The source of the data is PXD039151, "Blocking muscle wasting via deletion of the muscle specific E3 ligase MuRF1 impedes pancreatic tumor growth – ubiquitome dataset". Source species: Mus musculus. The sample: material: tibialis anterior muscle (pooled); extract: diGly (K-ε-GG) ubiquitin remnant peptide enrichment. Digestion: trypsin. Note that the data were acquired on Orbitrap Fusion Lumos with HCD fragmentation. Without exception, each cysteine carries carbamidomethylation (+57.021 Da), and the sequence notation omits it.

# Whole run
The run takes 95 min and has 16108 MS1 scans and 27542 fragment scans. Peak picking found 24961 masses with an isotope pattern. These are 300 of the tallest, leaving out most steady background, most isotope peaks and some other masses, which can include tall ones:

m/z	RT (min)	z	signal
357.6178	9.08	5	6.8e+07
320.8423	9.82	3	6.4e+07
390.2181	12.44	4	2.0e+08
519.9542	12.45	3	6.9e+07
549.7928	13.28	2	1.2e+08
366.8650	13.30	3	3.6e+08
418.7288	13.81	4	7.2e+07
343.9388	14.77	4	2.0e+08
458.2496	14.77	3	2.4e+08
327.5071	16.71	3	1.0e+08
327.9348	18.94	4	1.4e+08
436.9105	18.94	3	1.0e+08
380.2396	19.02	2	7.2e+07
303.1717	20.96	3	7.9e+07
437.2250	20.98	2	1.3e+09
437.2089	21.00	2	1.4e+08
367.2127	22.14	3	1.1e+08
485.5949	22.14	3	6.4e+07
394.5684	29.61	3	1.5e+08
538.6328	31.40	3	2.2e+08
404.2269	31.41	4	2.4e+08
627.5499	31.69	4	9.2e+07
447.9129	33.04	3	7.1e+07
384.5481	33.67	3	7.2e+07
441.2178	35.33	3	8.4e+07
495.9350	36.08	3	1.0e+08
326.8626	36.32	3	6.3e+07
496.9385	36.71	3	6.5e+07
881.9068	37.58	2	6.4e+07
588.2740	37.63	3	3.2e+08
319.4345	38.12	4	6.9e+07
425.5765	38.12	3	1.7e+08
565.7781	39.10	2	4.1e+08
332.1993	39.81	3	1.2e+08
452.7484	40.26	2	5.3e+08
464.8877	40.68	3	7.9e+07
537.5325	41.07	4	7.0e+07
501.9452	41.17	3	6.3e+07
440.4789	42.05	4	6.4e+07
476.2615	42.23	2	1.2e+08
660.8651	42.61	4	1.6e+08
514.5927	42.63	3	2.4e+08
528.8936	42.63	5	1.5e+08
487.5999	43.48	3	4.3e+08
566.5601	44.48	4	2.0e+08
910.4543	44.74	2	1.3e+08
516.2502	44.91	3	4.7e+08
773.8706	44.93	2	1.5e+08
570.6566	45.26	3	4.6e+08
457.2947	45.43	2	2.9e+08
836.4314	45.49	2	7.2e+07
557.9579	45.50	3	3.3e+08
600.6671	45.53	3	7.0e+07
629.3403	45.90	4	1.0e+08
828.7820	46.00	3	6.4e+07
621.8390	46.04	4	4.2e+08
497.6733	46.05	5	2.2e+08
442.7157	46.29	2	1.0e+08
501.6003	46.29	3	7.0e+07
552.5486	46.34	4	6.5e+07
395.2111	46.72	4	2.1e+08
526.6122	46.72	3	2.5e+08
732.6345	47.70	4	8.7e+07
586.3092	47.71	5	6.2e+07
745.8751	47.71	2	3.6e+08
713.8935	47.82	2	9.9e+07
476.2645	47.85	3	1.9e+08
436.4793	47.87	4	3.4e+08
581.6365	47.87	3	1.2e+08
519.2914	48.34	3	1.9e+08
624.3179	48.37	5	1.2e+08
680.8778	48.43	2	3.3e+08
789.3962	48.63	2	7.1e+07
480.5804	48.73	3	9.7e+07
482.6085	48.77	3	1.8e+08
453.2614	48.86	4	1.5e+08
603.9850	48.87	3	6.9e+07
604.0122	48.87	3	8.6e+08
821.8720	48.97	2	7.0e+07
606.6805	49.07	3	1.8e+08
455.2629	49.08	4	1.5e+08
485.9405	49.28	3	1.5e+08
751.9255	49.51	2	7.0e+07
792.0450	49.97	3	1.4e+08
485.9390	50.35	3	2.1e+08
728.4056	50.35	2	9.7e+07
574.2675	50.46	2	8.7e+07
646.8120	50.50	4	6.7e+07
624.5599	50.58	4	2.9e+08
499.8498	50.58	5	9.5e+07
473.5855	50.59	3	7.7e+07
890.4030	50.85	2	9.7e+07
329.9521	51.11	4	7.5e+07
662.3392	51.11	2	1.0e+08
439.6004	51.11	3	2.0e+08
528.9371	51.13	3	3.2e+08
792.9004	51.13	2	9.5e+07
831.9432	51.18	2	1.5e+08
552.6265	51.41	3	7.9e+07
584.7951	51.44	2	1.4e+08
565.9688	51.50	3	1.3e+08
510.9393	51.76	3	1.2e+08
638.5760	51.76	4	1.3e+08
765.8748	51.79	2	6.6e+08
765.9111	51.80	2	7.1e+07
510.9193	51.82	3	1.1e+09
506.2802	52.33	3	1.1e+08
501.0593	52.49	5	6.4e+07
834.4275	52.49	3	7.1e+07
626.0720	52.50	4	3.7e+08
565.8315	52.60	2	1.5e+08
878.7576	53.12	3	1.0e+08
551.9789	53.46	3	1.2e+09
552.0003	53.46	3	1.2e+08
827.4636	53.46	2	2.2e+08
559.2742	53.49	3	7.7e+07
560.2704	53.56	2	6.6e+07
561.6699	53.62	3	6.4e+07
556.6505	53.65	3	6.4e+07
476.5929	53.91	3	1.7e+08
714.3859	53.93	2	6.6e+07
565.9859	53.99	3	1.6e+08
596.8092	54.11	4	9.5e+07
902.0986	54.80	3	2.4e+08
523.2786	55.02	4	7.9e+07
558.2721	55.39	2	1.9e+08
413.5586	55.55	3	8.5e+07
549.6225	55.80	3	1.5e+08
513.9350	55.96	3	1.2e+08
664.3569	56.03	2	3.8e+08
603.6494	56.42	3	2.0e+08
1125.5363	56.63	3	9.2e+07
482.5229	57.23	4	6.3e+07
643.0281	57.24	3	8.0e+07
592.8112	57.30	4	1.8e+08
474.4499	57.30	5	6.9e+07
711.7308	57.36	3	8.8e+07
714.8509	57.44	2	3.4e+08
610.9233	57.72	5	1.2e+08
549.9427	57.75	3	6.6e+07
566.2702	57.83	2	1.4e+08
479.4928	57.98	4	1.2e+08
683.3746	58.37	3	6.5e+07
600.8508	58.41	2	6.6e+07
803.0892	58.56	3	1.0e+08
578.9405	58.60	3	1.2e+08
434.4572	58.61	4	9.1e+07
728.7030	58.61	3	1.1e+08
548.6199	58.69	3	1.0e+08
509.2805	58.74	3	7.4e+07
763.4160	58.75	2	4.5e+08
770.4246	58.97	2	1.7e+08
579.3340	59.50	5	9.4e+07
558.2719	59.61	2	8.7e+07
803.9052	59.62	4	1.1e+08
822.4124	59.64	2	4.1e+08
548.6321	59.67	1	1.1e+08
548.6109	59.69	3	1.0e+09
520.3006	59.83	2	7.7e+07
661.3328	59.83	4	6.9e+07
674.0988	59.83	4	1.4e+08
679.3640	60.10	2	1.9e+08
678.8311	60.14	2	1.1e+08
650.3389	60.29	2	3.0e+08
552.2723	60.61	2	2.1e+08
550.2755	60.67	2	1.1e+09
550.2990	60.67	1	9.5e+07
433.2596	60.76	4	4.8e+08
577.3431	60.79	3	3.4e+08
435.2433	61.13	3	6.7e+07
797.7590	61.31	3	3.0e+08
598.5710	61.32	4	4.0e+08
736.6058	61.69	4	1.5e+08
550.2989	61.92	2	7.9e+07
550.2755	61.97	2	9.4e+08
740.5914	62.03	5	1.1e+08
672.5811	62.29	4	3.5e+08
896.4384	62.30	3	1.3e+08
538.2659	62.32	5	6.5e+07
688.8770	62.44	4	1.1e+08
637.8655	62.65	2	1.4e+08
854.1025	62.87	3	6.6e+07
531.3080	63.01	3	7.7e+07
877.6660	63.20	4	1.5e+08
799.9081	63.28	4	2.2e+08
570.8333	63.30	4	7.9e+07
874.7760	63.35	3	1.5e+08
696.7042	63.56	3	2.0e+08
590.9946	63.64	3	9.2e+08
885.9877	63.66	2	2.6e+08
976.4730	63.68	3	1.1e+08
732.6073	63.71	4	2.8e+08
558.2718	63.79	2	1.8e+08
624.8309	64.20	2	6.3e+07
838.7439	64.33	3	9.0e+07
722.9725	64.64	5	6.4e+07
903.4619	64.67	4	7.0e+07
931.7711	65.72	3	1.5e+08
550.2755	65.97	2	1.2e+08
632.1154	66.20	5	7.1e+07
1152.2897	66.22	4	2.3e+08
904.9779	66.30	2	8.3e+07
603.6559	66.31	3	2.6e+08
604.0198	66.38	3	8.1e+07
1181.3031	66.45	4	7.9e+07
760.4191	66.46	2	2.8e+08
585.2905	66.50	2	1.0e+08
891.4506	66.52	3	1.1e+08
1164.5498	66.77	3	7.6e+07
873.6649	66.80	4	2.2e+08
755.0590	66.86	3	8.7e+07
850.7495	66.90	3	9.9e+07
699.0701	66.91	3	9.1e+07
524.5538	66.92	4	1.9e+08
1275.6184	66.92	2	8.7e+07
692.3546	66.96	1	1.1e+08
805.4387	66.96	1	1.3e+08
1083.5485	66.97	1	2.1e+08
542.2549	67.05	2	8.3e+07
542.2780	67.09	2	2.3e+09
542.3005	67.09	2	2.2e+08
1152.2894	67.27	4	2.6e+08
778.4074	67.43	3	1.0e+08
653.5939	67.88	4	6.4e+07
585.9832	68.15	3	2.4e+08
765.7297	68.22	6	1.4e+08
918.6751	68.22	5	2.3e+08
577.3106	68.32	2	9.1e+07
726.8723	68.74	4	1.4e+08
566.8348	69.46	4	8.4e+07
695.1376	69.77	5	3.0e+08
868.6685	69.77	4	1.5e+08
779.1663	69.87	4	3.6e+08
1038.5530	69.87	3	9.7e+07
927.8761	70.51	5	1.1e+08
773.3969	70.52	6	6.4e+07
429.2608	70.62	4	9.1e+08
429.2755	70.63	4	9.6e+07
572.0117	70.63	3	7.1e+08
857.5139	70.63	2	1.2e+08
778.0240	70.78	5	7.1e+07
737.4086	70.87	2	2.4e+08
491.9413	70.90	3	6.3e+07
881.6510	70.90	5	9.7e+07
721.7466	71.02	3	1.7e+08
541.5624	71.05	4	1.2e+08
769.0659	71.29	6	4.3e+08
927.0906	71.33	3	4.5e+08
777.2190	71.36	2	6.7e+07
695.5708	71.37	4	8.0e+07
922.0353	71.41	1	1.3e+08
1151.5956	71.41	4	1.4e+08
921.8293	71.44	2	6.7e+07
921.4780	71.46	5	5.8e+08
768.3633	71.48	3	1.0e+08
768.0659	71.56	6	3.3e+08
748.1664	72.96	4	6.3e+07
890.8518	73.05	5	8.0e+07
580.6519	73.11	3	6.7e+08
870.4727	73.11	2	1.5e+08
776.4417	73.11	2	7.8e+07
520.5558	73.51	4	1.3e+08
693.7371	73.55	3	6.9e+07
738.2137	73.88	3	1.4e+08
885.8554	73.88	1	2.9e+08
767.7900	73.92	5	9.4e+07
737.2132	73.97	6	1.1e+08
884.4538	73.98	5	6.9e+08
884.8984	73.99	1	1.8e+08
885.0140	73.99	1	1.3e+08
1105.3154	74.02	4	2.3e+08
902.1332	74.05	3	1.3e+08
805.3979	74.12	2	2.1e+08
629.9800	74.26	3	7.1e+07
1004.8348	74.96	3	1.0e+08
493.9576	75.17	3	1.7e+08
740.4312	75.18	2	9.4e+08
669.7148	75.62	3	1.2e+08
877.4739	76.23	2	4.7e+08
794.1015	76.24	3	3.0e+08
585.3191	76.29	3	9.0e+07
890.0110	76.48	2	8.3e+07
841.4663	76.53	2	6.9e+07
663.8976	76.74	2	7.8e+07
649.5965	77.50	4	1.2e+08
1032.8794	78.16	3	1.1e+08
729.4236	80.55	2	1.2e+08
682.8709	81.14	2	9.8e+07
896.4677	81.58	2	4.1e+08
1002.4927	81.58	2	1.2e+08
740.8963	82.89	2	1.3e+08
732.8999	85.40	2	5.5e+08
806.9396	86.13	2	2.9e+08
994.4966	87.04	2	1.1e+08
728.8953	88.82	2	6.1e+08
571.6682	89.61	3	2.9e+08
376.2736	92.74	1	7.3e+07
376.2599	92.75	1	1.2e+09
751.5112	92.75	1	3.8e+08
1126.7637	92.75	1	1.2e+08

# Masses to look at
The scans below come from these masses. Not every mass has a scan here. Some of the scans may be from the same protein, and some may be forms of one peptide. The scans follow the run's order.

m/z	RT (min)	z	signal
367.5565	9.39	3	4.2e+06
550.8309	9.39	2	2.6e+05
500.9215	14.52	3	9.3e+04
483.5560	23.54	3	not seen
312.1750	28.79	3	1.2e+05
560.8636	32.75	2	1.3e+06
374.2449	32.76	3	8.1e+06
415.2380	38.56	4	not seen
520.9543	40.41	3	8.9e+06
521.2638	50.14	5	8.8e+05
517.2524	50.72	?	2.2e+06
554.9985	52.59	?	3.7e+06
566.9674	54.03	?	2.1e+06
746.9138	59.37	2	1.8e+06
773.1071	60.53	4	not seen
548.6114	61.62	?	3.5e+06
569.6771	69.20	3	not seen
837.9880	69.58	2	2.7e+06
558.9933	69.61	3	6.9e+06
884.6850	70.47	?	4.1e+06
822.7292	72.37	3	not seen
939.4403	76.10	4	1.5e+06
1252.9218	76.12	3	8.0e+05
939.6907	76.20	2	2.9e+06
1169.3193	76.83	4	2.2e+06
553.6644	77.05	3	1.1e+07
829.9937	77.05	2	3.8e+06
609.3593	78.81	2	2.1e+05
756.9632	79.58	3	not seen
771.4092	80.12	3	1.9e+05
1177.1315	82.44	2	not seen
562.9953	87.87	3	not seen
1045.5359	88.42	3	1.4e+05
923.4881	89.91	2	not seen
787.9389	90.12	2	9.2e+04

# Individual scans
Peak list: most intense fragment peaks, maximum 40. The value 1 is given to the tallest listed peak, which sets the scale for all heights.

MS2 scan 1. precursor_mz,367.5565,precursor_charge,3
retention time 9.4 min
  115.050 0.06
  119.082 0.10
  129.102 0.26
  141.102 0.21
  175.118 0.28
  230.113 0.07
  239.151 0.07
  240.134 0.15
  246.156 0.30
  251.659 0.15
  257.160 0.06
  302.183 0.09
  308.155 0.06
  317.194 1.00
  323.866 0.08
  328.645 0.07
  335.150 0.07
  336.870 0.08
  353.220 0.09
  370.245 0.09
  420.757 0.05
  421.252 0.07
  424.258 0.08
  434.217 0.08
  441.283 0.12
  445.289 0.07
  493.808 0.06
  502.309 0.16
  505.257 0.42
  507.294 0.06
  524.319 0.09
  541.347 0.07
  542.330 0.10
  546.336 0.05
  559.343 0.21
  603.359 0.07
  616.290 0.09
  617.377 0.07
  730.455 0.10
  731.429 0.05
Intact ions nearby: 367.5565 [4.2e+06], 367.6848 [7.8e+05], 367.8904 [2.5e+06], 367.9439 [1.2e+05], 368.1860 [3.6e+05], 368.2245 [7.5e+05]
Peaks accounted for:
y1	175.118
b2-H2O	239.151
b2-NH3	240.134
y2	246.156
b2	257.160
y3	317.194
b3-NH3	353.220
b3	370.245
b4-NH3	424.258
b4	441.283
b5-H2O	524.319
b5	542.330
Best candidate: KQLATK(+114.04)AAR (99%)

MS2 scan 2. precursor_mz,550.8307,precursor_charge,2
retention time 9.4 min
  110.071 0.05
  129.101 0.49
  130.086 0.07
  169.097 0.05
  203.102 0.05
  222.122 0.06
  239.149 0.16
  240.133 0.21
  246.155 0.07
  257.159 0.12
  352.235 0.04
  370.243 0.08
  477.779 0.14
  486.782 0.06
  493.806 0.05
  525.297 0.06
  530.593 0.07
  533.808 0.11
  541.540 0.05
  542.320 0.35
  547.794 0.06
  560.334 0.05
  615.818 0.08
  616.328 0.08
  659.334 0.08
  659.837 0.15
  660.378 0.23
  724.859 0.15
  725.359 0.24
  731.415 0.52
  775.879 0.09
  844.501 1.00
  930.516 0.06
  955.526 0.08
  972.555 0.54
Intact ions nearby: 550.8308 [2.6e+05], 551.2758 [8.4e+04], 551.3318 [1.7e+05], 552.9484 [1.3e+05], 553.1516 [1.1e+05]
Same neutral mass as scan 1, at another charge and at about the same time. The peaks in common include scan 1's b2, b3, b5 and y2.
Peaks accounted for:
b2-H2O	239.149
b2-NH3	240.133
y2	246.155
b2	257.159
b3-H2O	352.235
b3	370.243
y8-H2O^2	477.779
y8^2	486.782
b5-NH3	525.297
b5	542.320
y5	660.378
y6	731.415
y7	844.501
y8-NH3	955.526
y8	972.555
Best candidate: KQLATK(+114.04)AAR (99%)

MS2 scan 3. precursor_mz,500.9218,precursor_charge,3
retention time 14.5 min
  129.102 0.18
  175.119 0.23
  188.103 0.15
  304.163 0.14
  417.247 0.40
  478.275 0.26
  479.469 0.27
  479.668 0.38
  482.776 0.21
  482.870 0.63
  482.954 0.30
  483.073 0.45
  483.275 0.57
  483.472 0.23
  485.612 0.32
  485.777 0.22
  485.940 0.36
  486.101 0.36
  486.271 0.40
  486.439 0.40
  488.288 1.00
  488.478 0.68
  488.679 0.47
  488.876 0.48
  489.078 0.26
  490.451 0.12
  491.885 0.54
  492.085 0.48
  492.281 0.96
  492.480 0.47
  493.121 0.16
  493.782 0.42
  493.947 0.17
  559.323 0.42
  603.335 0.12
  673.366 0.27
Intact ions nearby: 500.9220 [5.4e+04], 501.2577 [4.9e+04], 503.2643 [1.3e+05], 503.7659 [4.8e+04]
Peaks accounted for:
y1	175.119
a2	188.103
y2	304.163
y3	417.247
y4	488.288
y5	559.323
y6	673.366
Best candidate: NTK(+114.04)QQNNAALER (99%)

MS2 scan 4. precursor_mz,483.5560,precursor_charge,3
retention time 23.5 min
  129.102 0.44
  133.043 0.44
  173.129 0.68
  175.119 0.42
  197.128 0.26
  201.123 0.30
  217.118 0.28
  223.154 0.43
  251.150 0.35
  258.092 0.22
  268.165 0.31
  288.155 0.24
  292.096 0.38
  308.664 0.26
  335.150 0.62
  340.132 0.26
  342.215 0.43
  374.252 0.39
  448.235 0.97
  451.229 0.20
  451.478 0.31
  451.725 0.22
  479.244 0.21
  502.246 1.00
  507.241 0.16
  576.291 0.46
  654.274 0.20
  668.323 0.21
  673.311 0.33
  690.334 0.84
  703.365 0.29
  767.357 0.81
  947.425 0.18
Peaks accounted for:
immonium C(cam)	133.043
y1	175.119
int CP	258.092
y2	335.150
b2	342.215
y3	448.235
b3	502.246
y4	576.291
y5-NH3	673.311
y5	690.334
y7	947.425
Best candidate: K(+114.04)VCPCNQLCR (99%)

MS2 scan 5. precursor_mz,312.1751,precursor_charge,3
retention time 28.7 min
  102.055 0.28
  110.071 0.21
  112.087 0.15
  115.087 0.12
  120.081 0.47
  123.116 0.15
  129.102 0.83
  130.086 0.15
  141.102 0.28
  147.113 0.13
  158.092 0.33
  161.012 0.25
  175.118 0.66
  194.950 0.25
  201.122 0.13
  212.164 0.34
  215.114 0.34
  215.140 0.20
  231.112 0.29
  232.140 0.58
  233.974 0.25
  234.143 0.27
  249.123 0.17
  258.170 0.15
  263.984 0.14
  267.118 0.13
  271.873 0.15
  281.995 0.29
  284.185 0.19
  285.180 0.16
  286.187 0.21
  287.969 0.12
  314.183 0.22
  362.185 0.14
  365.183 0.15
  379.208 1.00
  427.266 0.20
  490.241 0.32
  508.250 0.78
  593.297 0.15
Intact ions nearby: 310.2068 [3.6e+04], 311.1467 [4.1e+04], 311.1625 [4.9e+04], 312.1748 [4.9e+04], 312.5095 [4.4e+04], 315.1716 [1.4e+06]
Peaks accounted for:
immonium E	102.055
immonium R-NH3	112.087
immonium F	120.081
y1-NH3	158.092
y1	175.118
y2-NH3	215.114
y2	232.140
a2	286.187
b2	314.183
y3-NH3	362.185
y3	379.208
b3	427.266
y4-H2O	490.241
y4	508.250
Best candidate: K(+114.04)ALEFGR (99%)

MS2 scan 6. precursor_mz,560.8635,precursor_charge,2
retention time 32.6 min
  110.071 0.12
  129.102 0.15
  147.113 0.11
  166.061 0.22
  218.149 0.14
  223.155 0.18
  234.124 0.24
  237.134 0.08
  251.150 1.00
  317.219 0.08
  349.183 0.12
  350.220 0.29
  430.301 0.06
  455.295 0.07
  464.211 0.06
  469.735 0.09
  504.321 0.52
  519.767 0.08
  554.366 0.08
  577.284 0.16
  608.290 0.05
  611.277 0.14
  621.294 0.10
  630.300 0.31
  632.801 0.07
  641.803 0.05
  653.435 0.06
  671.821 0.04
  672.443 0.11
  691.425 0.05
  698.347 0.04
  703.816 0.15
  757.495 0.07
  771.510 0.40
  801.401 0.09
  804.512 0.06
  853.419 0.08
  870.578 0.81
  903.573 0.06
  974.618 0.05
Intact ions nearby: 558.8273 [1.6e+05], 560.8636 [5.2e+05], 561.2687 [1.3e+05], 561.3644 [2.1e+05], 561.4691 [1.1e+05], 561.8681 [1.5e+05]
Peaks accounted for:
immonium H	110.071
y1-H2O	129.102
y1	147.113
y2	218.149
a2	223.155
int HV	237.134
b2	251.150
y3	317.219
b3	350.220
y4	430.301
int VK(+114.04)I	455.295
y8^2	504.321
int VVK(+114.04)I	554.366
y5	672.443
b5	691.425
y6	771.510
b6	804.512
y7	870.578
b7	903.573
b8	974.618
Best candidate: LHVVK(+114.04)IVAK (99%)

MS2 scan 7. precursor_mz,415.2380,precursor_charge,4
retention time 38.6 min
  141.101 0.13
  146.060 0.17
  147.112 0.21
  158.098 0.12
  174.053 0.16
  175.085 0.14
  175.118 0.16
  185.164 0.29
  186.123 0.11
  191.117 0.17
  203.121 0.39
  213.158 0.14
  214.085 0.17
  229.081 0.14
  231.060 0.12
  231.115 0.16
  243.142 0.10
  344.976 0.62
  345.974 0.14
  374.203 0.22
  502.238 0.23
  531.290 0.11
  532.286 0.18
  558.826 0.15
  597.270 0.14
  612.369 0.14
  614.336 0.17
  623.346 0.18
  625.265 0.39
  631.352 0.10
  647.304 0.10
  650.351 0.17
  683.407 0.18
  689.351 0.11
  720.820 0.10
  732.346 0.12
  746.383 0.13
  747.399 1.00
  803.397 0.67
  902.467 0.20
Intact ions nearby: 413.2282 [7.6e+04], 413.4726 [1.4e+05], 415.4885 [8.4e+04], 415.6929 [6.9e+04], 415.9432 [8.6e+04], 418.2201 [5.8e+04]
Peaks accounted for:
y1	147.112
y4-H2O^2	243.142
y6^2	374.203
y10^2	558.826
y11-H2O^2	614.336
y11^2	623.346
y5	650.351
y6	747.399
Best candidate: LGK(+114.04)EAGLKPFEQVK (85%)

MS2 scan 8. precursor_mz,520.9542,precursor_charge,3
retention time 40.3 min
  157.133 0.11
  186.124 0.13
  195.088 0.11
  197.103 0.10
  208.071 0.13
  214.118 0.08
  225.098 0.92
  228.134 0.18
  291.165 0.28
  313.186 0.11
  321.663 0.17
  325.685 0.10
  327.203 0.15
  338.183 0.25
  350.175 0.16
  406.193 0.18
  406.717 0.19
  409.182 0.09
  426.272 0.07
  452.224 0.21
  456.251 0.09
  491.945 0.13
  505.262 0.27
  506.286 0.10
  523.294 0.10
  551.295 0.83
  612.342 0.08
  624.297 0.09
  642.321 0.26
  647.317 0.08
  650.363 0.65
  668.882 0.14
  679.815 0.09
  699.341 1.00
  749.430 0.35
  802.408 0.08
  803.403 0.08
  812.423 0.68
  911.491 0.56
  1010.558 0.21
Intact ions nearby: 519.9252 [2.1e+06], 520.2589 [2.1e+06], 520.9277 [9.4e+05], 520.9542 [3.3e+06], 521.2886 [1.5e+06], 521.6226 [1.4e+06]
Peaks accounted for: no ion series assigned
Best candidate: none found

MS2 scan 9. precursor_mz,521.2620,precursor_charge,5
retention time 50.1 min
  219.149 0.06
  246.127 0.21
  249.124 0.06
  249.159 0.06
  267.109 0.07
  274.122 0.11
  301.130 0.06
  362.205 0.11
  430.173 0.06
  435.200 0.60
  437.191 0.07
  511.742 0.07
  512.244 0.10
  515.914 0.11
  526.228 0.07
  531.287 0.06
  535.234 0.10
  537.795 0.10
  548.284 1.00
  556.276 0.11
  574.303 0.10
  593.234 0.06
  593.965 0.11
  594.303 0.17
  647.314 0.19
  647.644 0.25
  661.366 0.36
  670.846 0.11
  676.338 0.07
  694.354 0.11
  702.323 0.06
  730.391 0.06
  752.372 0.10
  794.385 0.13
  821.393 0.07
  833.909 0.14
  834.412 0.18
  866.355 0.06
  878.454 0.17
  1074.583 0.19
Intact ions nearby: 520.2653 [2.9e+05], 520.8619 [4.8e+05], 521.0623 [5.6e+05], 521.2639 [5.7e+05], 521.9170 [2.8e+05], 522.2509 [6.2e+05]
Peaks accounted for: no ion series assigned
Best candidate: no confident match
Seems to contain ions of: RYDLLCLYYHEPVSSDKVSQK/5 at m/z 520.86, with y3 362.205, b3 435.200, b4 548.284, b5 661.366, b6 821.393, y8 878.454, y10 1074.583

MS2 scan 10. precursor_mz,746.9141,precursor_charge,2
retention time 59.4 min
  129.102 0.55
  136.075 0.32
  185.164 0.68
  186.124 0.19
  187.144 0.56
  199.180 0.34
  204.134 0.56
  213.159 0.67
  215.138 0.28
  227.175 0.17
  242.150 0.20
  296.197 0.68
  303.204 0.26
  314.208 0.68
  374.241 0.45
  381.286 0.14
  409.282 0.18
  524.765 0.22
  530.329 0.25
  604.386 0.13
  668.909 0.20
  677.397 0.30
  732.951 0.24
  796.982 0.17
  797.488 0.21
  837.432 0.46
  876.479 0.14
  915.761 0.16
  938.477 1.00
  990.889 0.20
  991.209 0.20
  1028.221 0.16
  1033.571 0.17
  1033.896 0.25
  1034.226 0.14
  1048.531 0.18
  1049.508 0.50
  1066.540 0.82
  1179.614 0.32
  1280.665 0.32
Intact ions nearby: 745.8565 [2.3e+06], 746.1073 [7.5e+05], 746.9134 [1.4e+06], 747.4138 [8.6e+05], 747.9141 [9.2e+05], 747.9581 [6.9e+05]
Peaks accounted for:
y1-H2O	129.102
a2	185.164
y2-H2O	186.124
int LT-CO	187.144
y2	204.134
b2	213.159
int LT	215.138
int IQ	242.150
b3-H2O	296.197
y3	303.204
b3	314.208
y4	374.241
b4-H2O	409.282
y10-H2O^2	524.765
y6	530.329
y7	677.397
y8	837.432
y9	938.477
y10-H2O	1048.531
y10-NH3	1049.508
y10	1066.540
y11	1179.614
y12	1280.665
Best candidate: VLTIQTCFGVAVGK (99%)

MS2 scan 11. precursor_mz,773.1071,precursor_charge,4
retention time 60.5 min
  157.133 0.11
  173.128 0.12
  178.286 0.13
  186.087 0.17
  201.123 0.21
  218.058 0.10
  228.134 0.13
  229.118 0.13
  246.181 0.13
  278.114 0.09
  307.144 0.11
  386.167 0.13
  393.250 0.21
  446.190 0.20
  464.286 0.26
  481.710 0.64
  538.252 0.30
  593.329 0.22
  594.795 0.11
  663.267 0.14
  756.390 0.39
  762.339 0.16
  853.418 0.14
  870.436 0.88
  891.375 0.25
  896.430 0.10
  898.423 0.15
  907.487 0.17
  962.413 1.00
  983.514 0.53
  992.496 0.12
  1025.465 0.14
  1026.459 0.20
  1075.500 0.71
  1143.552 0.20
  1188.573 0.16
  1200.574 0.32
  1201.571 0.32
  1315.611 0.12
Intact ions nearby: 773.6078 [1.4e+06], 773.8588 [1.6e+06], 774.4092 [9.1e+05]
Peaks accounted for:
int GQ	186.087
int EV-CO	201.123
int GC	218.058
int IN	228.134
int EV	229.118
y2	246.181
int NY	278.114
int AGQE	386.167
y3	393.250
b7^2	446.190
y4	464.286
b8^2	481.710
b9^2	538.252
y5	593.329
b10^2	594.795
b5	663.267
y6	756.390
b6	762.339
y7-NH3	853.418
y7	870.436
b7	891.375
b8	962.413
y8	983.514
b9	1075.500
y9	1143.552
b10	1188.573
y10	1200.574
y10 isotope	1201.571
Best candidate: M(+15.99)KEEEVEALLAGQEDSNGCINYEAFVK (99%)

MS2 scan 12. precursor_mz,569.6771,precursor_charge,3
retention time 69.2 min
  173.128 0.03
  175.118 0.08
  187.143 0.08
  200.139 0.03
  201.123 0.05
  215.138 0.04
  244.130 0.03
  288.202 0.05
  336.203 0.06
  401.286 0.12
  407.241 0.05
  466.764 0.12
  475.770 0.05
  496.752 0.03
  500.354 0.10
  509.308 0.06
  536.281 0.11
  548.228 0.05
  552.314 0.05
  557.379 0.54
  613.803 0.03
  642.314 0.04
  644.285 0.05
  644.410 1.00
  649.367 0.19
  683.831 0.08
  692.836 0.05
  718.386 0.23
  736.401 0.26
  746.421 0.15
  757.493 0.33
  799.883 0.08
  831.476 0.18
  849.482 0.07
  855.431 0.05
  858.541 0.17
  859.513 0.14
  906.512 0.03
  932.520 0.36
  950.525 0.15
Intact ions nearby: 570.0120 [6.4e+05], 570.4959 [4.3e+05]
Peaks accounted for:
int LS-CO	173.128
y1	175.118
int LT-CO	187.143
int LS	201.123
int LT	215.138
int SGV	244.130
y2	288.202
b3	336.203
y3	401.286
b4	407.241
b9-H2O^2	466.764
b9^2	475.770
y4	500.354
b5	536.281
y5	557.379
y6	644.410
b6	649.367
b7-H2O	718.386
b7	736.401
y14-NH3^2	746.421
y7	757.493
b8-H2O	831.476
b8	849.482
y8	858.541
b9-H2O	932.520
b9	950.525
Best candidate: VVHAELSLTLSGVLLR (99%)

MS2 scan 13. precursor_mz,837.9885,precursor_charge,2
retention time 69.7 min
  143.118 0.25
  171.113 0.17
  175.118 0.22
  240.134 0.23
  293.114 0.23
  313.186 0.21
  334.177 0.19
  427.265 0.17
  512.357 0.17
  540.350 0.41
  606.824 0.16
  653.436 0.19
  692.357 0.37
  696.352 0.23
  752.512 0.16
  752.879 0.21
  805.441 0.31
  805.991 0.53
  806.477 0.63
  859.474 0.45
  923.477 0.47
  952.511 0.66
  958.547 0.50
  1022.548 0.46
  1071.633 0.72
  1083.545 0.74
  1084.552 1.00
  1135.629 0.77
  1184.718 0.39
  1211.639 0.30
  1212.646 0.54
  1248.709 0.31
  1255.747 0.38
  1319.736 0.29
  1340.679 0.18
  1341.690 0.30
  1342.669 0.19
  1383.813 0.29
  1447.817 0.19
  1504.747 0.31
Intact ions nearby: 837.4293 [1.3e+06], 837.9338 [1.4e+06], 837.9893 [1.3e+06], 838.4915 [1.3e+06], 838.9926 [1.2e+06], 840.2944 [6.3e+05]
Peaks accounted for:
y1	175.118
int QAI	313.186
b4	427.265
a5	512.357
b5	540.350
b6	653.436
y6	696.352
b7	752.512
prec-CH4SO^2	805.991
y8-CH4SO	859.474
y8	923.477
y9-CH4SO	958.547
y9	1022.548
y10-CH4SO	1071.633
y10	1135.629
y11-CH4SO	1184.718
y11	1248.709
y12-CH4SO	1255.747
y12	1319.736
y13-CH4SO	1383.813
y13	1447.817
Best candidate: KVQAILVNIFGGIM(+15.99)R (99%)
Likely also present: AVYEKMFLWMVTR/2 at m/z 837.43, with b2 171.113, b3 334.177, y5 692.357, y6 805.441, y7 952.511, y8 1083.545, y9 1211.639, y10 1340.679

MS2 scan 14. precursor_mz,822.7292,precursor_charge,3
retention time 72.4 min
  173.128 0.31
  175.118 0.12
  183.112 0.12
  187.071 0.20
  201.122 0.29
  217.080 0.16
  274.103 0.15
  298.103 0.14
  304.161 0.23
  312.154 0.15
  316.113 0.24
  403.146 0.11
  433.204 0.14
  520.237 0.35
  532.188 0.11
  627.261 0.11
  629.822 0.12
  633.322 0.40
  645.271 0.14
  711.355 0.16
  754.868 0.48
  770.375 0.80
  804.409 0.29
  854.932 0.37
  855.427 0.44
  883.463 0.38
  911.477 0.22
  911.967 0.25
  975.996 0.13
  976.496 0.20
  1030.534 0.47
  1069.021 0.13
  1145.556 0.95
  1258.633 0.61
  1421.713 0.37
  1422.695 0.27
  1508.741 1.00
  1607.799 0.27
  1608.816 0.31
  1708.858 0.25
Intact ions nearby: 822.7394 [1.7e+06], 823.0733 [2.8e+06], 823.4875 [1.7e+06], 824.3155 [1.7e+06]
Peaks accounted for: no ion series assigned
Best candidate: no confident match

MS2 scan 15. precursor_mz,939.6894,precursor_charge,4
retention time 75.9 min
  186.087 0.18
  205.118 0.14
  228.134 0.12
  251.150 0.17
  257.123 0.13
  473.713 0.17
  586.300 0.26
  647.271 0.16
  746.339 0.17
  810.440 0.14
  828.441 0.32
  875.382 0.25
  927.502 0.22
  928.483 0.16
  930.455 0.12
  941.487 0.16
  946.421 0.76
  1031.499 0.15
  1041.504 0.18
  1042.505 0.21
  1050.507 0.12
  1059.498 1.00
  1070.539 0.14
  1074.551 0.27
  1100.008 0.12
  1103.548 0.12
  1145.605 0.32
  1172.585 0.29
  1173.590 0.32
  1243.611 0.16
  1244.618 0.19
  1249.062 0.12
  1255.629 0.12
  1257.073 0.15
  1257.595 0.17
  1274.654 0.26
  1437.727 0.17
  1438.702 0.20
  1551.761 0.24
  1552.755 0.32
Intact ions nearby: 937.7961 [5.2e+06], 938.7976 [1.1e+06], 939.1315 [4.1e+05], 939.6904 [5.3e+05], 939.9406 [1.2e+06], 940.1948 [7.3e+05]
Peaks accounted for:
int GQ	186.087
y2	205.118
int IN	228.134
int HI	251.150
int AGQ	257.123
b8^2	473.713
y5	586.300
b5	647.271
b6	746.339
y6-H2O	810.440
y6	828.441
b7	875.382
y7	927.502
b8	946.421
b9-H2O	1041.504
b9-H2O isotope	1042.505
b9	1059.498
y18^2	1100.008
y9	1145.605
b10	1172.585
b10 isotope	1173.590
b11	1243.611
b11 isotope	1244.618
y21^2	1257.073
y10	1274.654
y11	1437.727
y12	1551.761
y12 isotope	1552.755
Best candidate: MKEEEVEALLAGQEDSN(+0.98)GCINYEAFVK(+114.04)HIMSV (50%) or MKEEEVEALLAGQEDSNGCINYEAFVK(+114.04)HIMSV via the M+1 peak (35%)
The 1 Da shift has two readings: isotope or deamidation.

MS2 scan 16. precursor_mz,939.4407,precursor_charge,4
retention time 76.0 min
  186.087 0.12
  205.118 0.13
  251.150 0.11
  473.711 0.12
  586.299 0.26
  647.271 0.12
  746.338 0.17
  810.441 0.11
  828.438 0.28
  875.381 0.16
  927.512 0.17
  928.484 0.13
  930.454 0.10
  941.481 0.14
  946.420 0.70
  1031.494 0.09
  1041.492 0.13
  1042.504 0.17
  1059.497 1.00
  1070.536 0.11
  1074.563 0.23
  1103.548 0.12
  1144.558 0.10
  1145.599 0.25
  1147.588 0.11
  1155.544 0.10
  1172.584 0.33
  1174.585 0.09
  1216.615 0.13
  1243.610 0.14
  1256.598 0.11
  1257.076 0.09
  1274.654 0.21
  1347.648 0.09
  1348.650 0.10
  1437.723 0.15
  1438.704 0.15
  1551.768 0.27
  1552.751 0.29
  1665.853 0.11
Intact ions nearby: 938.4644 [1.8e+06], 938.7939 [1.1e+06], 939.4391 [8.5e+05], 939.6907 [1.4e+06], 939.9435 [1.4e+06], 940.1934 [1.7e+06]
Peaks accounted for:
int GQ	186.087
y2	205.118
int HI	251.150
b8^2	473.711
y5	586.299
b5	647.271
b6	746.338
y6-H2O	810.441
y6	828.438
b7	875.381
y7	927.512
b8	946.420
b9-H2O	1041.492
b9-H2O isotope	1042.504
b9	1059.497
y8	1074.563
y9	1145.599
b10-NH3	1155.544
b10	1172.584
b11	1243.610
y10	1274.654
y11	1437.723
y12	1551.768
Best candidate: MKEEEVEALLAGQEDSNGCINYEAFVK(+114.04)HIMSV (99%)

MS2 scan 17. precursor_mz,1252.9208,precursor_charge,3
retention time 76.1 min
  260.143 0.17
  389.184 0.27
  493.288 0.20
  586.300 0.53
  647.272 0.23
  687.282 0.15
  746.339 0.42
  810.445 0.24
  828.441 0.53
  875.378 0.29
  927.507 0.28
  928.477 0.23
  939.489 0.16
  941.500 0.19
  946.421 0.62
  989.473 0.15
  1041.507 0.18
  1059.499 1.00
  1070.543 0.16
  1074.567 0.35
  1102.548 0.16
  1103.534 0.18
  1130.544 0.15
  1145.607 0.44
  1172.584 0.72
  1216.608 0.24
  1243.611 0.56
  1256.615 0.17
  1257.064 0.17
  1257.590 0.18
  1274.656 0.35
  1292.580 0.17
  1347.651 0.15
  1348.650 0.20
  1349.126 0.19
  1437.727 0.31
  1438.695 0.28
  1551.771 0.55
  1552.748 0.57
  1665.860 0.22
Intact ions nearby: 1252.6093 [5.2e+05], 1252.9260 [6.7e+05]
Peaks accounted for:
b2	260.143
b3	389.184
int K(+114.04)HI	493.288
y5	586.300
b5	647.272
b6	746.339
y6	828.441
b7	875.378
y7	927.507
b8	946.421
y16-H2O^2	989.473
b9-H2O	1041.507
b9	1059.499
y8	1074.567
y9	1145.607
b10	1172.584
b11	1243.611
y10	1274.656
y11	1437.727
y12	1551.771
Best candidate: MKEEEVEALLAGQEDSNGCINYEAFVK(+114.04)HIMSV via the M+2 peak (65%) or MKEEEVEALLAGQEDSN(+0.98)GCINYEAFVK(+114.04)HIMSV via the M+1 peak (25%) or MKEEEVEALLAGQEDSNGCIN(+0.98)YEAFVK(+114.04)HIMSV via the M+1 peak (5%)
The 1 Da shift has two readings: isotope or deamidation.

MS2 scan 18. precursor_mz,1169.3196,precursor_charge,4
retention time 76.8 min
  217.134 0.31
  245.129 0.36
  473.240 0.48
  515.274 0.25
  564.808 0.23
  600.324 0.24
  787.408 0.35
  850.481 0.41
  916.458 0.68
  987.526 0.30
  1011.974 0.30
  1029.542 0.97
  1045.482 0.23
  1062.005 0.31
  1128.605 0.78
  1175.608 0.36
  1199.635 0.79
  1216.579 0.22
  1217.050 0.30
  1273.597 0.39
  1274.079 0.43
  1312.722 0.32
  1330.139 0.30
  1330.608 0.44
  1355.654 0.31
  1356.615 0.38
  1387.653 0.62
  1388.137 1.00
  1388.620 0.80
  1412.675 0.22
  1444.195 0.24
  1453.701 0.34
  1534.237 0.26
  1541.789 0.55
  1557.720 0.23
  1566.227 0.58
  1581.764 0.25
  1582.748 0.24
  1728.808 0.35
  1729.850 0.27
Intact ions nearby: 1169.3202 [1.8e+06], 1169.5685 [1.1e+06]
Peaks accounted for: no ion series assigned
Best candidate: not identified

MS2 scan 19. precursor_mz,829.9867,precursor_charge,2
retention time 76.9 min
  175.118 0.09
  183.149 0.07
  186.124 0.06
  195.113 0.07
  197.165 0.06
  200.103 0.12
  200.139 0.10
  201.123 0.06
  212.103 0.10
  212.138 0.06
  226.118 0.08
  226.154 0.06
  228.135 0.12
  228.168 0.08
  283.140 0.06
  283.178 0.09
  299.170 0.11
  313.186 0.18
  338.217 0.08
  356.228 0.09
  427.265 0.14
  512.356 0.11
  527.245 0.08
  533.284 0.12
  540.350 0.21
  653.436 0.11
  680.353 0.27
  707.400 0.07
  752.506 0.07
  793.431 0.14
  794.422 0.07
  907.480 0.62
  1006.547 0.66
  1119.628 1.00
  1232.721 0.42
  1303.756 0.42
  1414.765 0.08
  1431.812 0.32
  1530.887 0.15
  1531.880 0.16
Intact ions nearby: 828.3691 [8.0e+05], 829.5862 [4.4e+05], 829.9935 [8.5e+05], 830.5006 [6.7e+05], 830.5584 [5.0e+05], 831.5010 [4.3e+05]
Relative to scan 13, the neutral mass is about 16.00 Da lighter. The peaks in common include scan 13's b4, b5, b6, b7 and y1. Shifted by that mass: scan 13's y6 to 680.353, y8 to 907.480, y9 to 1006.547, y10 to 1119.628, y11 to 1232.721.
Peaks accounted for:
y1	175.118
int QA	200.103
int VQ-CO	200.139
int VQ	228.135
b2	228.168
int VQA	299.170
int QAI	313.186
b3-H2O	338.217
b3	356.228
b4	427.265
a5	512.356
y5	533.284
b5	540.350
b6	653.436
y6	680.353
b7	752.506
y7	793.431
y8	907.480
y9	1006.547
y10	1119.628
y11	1232.721
y12	1303.756
y13-NH3	1414.765
y13	1431.812
y14	1530.887
y14 isotope	1531.880
Best candidate: KVQAILVNIFGGIMR (90%)

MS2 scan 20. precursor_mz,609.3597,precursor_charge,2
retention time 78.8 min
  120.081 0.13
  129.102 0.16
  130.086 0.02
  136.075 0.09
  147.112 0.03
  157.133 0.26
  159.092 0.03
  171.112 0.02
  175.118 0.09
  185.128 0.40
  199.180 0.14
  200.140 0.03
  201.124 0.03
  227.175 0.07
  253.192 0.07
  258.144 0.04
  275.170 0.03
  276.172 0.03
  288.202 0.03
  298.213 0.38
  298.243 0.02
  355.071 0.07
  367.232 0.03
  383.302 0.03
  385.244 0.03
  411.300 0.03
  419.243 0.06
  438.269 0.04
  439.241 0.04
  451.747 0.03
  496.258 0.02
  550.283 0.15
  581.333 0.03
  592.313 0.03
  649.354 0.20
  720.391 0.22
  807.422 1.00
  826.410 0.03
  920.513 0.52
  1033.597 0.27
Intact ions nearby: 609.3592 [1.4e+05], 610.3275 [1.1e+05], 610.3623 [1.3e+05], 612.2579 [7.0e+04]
Peaks accounted for:
a2	157.133
int AV	171.112
y1	175.118
b2	185.128
int LL-CO	199.180
int LS	201.124
int LL	227.175
int SAV	258.144
y2	288.202
b3	298.213
a4	383.302
int LLSA	385.244
b4	411.300
y3	419.243
y8-H2O^2	451.747
y4	550.283
y5	649.354
y6	720.391
y7	807.422
y8	920.513
y9	1033.597
Best candidate: ALLLSAVMMLR (99%)

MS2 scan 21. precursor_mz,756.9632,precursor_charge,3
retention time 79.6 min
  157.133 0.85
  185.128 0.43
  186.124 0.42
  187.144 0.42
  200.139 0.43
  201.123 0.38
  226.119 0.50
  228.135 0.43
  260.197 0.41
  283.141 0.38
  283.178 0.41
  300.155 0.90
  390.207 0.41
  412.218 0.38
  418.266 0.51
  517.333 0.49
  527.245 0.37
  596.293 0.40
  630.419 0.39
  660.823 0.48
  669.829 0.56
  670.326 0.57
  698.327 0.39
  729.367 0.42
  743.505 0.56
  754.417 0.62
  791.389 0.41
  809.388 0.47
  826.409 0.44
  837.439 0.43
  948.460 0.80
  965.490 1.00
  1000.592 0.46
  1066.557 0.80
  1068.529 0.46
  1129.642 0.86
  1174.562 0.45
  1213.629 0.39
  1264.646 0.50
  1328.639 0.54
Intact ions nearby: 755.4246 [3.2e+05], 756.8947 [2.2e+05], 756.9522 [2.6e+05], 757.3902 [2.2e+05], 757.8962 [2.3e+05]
Peaks accounted for: no ion series assigned
Best candidate: no confident match
Seems to contain ions of: QFAPIHAEAPEFIEMSVEQEILVTGIK/4 at m/z 757.39, with y2 260.197, y4 418.266, y5 517.333, y6 630.419, y7 743.505, b9 965.490, y10 1129.642

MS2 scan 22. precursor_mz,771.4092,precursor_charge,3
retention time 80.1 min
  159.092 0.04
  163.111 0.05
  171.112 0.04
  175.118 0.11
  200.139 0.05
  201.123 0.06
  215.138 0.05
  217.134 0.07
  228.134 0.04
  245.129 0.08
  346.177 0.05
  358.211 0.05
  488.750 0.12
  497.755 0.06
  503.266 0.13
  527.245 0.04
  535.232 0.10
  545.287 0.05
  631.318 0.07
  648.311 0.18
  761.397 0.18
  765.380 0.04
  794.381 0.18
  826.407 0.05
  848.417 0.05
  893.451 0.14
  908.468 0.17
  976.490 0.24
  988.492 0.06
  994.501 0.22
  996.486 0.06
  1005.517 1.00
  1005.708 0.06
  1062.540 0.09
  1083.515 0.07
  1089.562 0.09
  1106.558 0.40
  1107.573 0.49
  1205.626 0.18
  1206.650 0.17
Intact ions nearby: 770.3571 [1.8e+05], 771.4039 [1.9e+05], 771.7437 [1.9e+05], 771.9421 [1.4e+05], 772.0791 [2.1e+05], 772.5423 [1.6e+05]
Peaks accounted for:
immonium W	159.092
y1	175.118
int LN-CO	200.139
int VT	201.123
int TL	215.138
int PF-CO	217.134
int LN	228.134
int PF	245.129
int TPF	346.177
int PFL	358.211
b9-H2O^2	488.750
b9^2	497.755
y8^2	503.266
y4	535.232
b10-H2O^2	545.287
b6	631.318
y5	648.311
y6	761.397
b7	794.381
b8	893.451
y7	908.468
b9-H2O	976.490
y8-NH3	988.492
b9	994.501
y8	1005.517
b10-H2O	1089.562
y9	1106.558
b10	1107.573
y10	1205.626
b11	1206.650
Best candidate: KWSGATYVTLVTPFLLNMDR (99%)

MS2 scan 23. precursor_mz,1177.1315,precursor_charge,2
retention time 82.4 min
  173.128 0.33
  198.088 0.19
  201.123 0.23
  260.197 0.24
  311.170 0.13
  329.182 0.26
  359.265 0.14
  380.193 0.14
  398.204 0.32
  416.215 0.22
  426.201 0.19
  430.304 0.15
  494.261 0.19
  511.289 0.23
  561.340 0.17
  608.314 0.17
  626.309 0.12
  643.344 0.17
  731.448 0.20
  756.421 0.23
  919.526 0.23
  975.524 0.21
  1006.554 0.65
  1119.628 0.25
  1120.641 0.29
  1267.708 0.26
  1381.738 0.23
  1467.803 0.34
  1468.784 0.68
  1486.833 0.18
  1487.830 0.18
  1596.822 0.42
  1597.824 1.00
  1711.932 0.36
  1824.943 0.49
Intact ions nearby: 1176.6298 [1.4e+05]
Peaks accounted for: no ion series assigned
Best candidate: no confident match
Seems to contain ions of: SLQSLNIESNFISSTGLMAVLK/2 at m/z 1176.63, with b2 201.123, y2 260.197, b3 329.182, y3 359.265, b4 416.215, y4 430.304, y5 561.340, b6 643.344, y7 731.448, b7 756.421, y9 919.526, y10 1006.554, y15 1596.822

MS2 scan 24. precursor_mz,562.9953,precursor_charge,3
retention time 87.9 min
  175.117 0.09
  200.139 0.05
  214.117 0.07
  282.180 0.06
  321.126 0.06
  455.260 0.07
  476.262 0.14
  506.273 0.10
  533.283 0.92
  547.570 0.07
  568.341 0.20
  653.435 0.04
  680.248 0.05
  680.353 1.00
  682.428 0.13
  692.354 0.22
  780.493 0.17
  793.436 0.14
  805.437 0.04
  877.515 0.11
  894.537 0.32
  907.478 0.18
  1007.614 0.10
Compared with scan 19, this peptide measures about 28.01 Da heavier. Shared peaks include scan 19's y1, y5, y6, y7 and y8. Moved by the same mass: scan 19's b4 to 455.260, b5 to 568.341, b7 to 780.493.
Peaks accounted for:
y1	175.117
int VN	214.117
b4	455.260
y4	476.262
y5	533.283
b5	568.341
y6	680.353
b7	780.493
y7	793.436
b8-NH3	877.515
b8	894.537
y8	907.478
b9	1007.614
Best candidate: (+27.99)-KVQAILVNIFGGIMR (80%)

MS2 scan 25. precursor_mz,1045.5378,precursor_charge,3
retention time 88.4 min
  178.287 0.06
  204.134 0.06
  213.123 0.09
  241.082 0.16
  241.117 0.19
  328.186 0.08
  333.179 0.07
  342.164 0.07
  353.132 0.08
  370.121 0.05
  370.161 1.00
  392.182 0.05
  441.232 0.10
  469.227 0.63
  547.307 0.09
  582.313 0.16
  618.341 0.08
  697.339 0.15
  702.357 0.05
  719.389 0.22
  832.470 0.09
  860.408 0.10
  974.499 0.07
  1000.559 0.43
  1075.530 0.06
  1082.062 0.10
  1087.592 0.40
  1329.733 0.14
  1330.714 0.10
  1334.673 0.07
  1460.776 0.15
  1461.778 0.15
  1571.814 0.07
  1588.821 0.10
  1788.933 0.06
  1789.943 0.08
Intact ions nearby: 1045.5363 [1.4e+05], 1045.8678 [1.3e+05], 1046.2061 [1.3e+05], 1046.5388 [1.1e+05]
Peaks accounted for: no ion series assigned
Best candidate: unassigned

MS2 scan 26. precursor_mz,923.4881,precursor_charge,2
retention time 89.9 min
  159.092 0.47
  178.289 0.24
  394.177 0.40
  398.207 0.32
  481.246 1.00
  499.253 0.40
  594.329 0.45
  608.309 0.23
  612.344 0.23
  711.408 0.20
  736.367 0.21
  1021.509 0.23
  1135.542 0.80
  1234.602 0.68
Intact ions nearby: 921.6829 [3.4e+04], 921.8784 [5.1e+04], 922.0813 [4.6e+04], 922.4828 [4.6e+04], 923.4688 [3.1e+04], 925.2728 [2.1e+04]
Peaks accounted for: no ion series assigned
Best candidate: no reliable match

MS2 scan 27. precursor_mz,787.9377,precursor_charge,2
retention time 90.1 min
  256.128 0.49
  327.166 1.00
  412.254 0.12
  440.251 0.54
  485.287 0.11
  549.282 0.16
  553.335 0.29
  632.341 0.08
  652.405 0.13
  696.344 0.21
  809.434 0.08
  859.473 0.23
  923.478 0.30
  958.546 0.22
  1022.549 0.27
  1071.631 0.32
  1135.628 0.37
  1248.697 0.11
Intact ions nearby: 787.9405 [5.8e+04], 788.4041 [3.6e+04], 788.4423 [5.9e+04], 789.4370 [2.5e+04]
Against scan 13, this peptide measures about 100.10 Da lighter. The peaks in common include that scan's y6, y8, y9 and y10. Moved by the same mass: scan 13's b4 to 327.166 (b3 here), b5 to 440.251 (b4 here), b6 to 553.335 (b5 here), b7 to 652.405 (b6 here).
Peaks accounted for:
b2	256.128
b3	327.166
a4	412.254
b4	440.251
y5-CH4SO	485.287
y5	549.282
b5	553.335
b6	652.405
y6	696.344
y7	809.434
y8-CH4SO	859.473
y8	923.478
y9-CH4SO	958.546
y9	1022.549
y10-CH4SO	1071.631
y10	1135.628
Best candidate: (+27.99)-VQAILVNIFGGIM(+15.99)R (90%)

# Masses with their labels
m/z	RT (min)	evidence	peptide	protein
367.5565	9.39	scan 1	KQLATK(+114.04)AAR	H3-3a (or a close relative)
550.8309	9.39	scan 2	KQLATK(+114.04)AAR	H3-3a (or a close relative)
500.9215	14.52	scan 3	NTK(+114.04)QQNNAALER	Clic5
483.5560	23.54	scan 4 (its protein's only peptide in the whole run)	K(+114.04)VCPCNQLCR	Wnk1 (rests on one peptide)
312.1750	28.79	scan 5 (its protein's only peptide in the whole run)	K(+114.04)ALEFGR	Ankrd23 (rests on one peptide)
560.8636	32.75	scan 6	LHVVK(+114.04)IVAK	Clic5
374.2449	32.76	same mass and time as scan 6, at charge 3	LHVVK(+114.04)IVAK	Clic5
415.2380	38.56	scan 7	LGK(+114.04)EAGLKPFEQVK	Acsl1
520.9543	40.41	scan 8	unassigned	-
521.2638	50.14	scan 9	unassigned	-
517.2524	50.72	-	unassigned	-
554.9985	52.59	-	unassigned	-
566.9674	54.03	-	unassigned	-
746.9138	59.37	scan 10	VLTIQTCFGVAVGK	Art3
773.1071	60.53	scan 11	M(+15.99)KEEEVEALLAGQEDSNGCINYEAFVK	Myl1
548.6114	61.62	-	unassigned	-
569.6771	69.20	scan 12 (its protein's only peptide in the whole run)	VVHAELSLTLSGVLLR	Ehbp1l1 (rests on one peptide)
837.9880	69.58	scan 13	KVQAILVNIFGGIM(+15.99)R	Sucla2
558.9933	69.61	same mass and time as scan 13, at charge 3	KVQAILVNIFGGIM(+15.99)R	Sucla2
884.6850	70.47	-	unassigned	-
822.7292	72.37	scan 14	unassigned	-
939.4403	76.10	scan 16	MKEEEVEALLAGQEDSNGCINYEAFVK(+114.04)HIMSV	Myl1
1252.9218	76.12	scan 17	MKEEEVEALLAGQEDSNGCINYEAFVK(+114.04)HIMSV via the M+2 peak (uncertain)	Myl1
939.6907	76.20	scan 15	MKEEEVEALLAGQEDSN(+0.98)GCINYEAFVK(+114.04)HIMSV (uncertain)	Myl1
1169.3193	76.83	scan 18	unassigned	-
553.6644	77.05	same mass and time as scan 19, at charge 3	KVQAILVNIFGGIMR	Sucla2
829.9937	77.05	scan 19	KVQAILVNIFGGIMR	Sucla2
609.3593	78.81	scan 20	ALLLSAVMMLR	Idh3a
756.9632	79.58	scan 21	unassigned	-
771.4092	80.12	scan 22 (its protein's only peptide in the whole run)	KWSGATYVTLVTPFLLNMDR	Rtn4ip1 (rests on one peptide)
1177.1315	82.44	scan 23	unassigned	-
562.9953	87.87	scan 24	(+27.99)-KVQAILVNIFGGIMR (uncertain)	Sucla2, if the peptide is right
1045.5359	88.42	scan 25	unassigned	-
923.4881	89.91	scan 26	unassigned	-
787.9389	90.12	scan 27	(+27.99)-VQAILVNIFGGIM(+15.99)R	Sucla2

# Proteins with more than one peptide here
- Scans 3 and 6: 2 peptides of Chloride intracellular channel protein 5 (Clic5, Q8BXK9). These scans cover residues 128-139 and 192-200 of its 251 residues.
- Scans 11, 15, 16 and 17: 2 peptides of Myosin light chain 1/3, skeletal muscle isoform (Myl1, P05977). These scans cover residues 157-188 of its 188 residues.
- Scans 13, 19 and 27: 2 peptides of Succinate--CoA ligase [ADP-forming] subunit beta, mitochondrial (Sucla2, Q9Z2I9). These scans cover residues 369-383 of its 463 residues. Scan 24 may belong here too.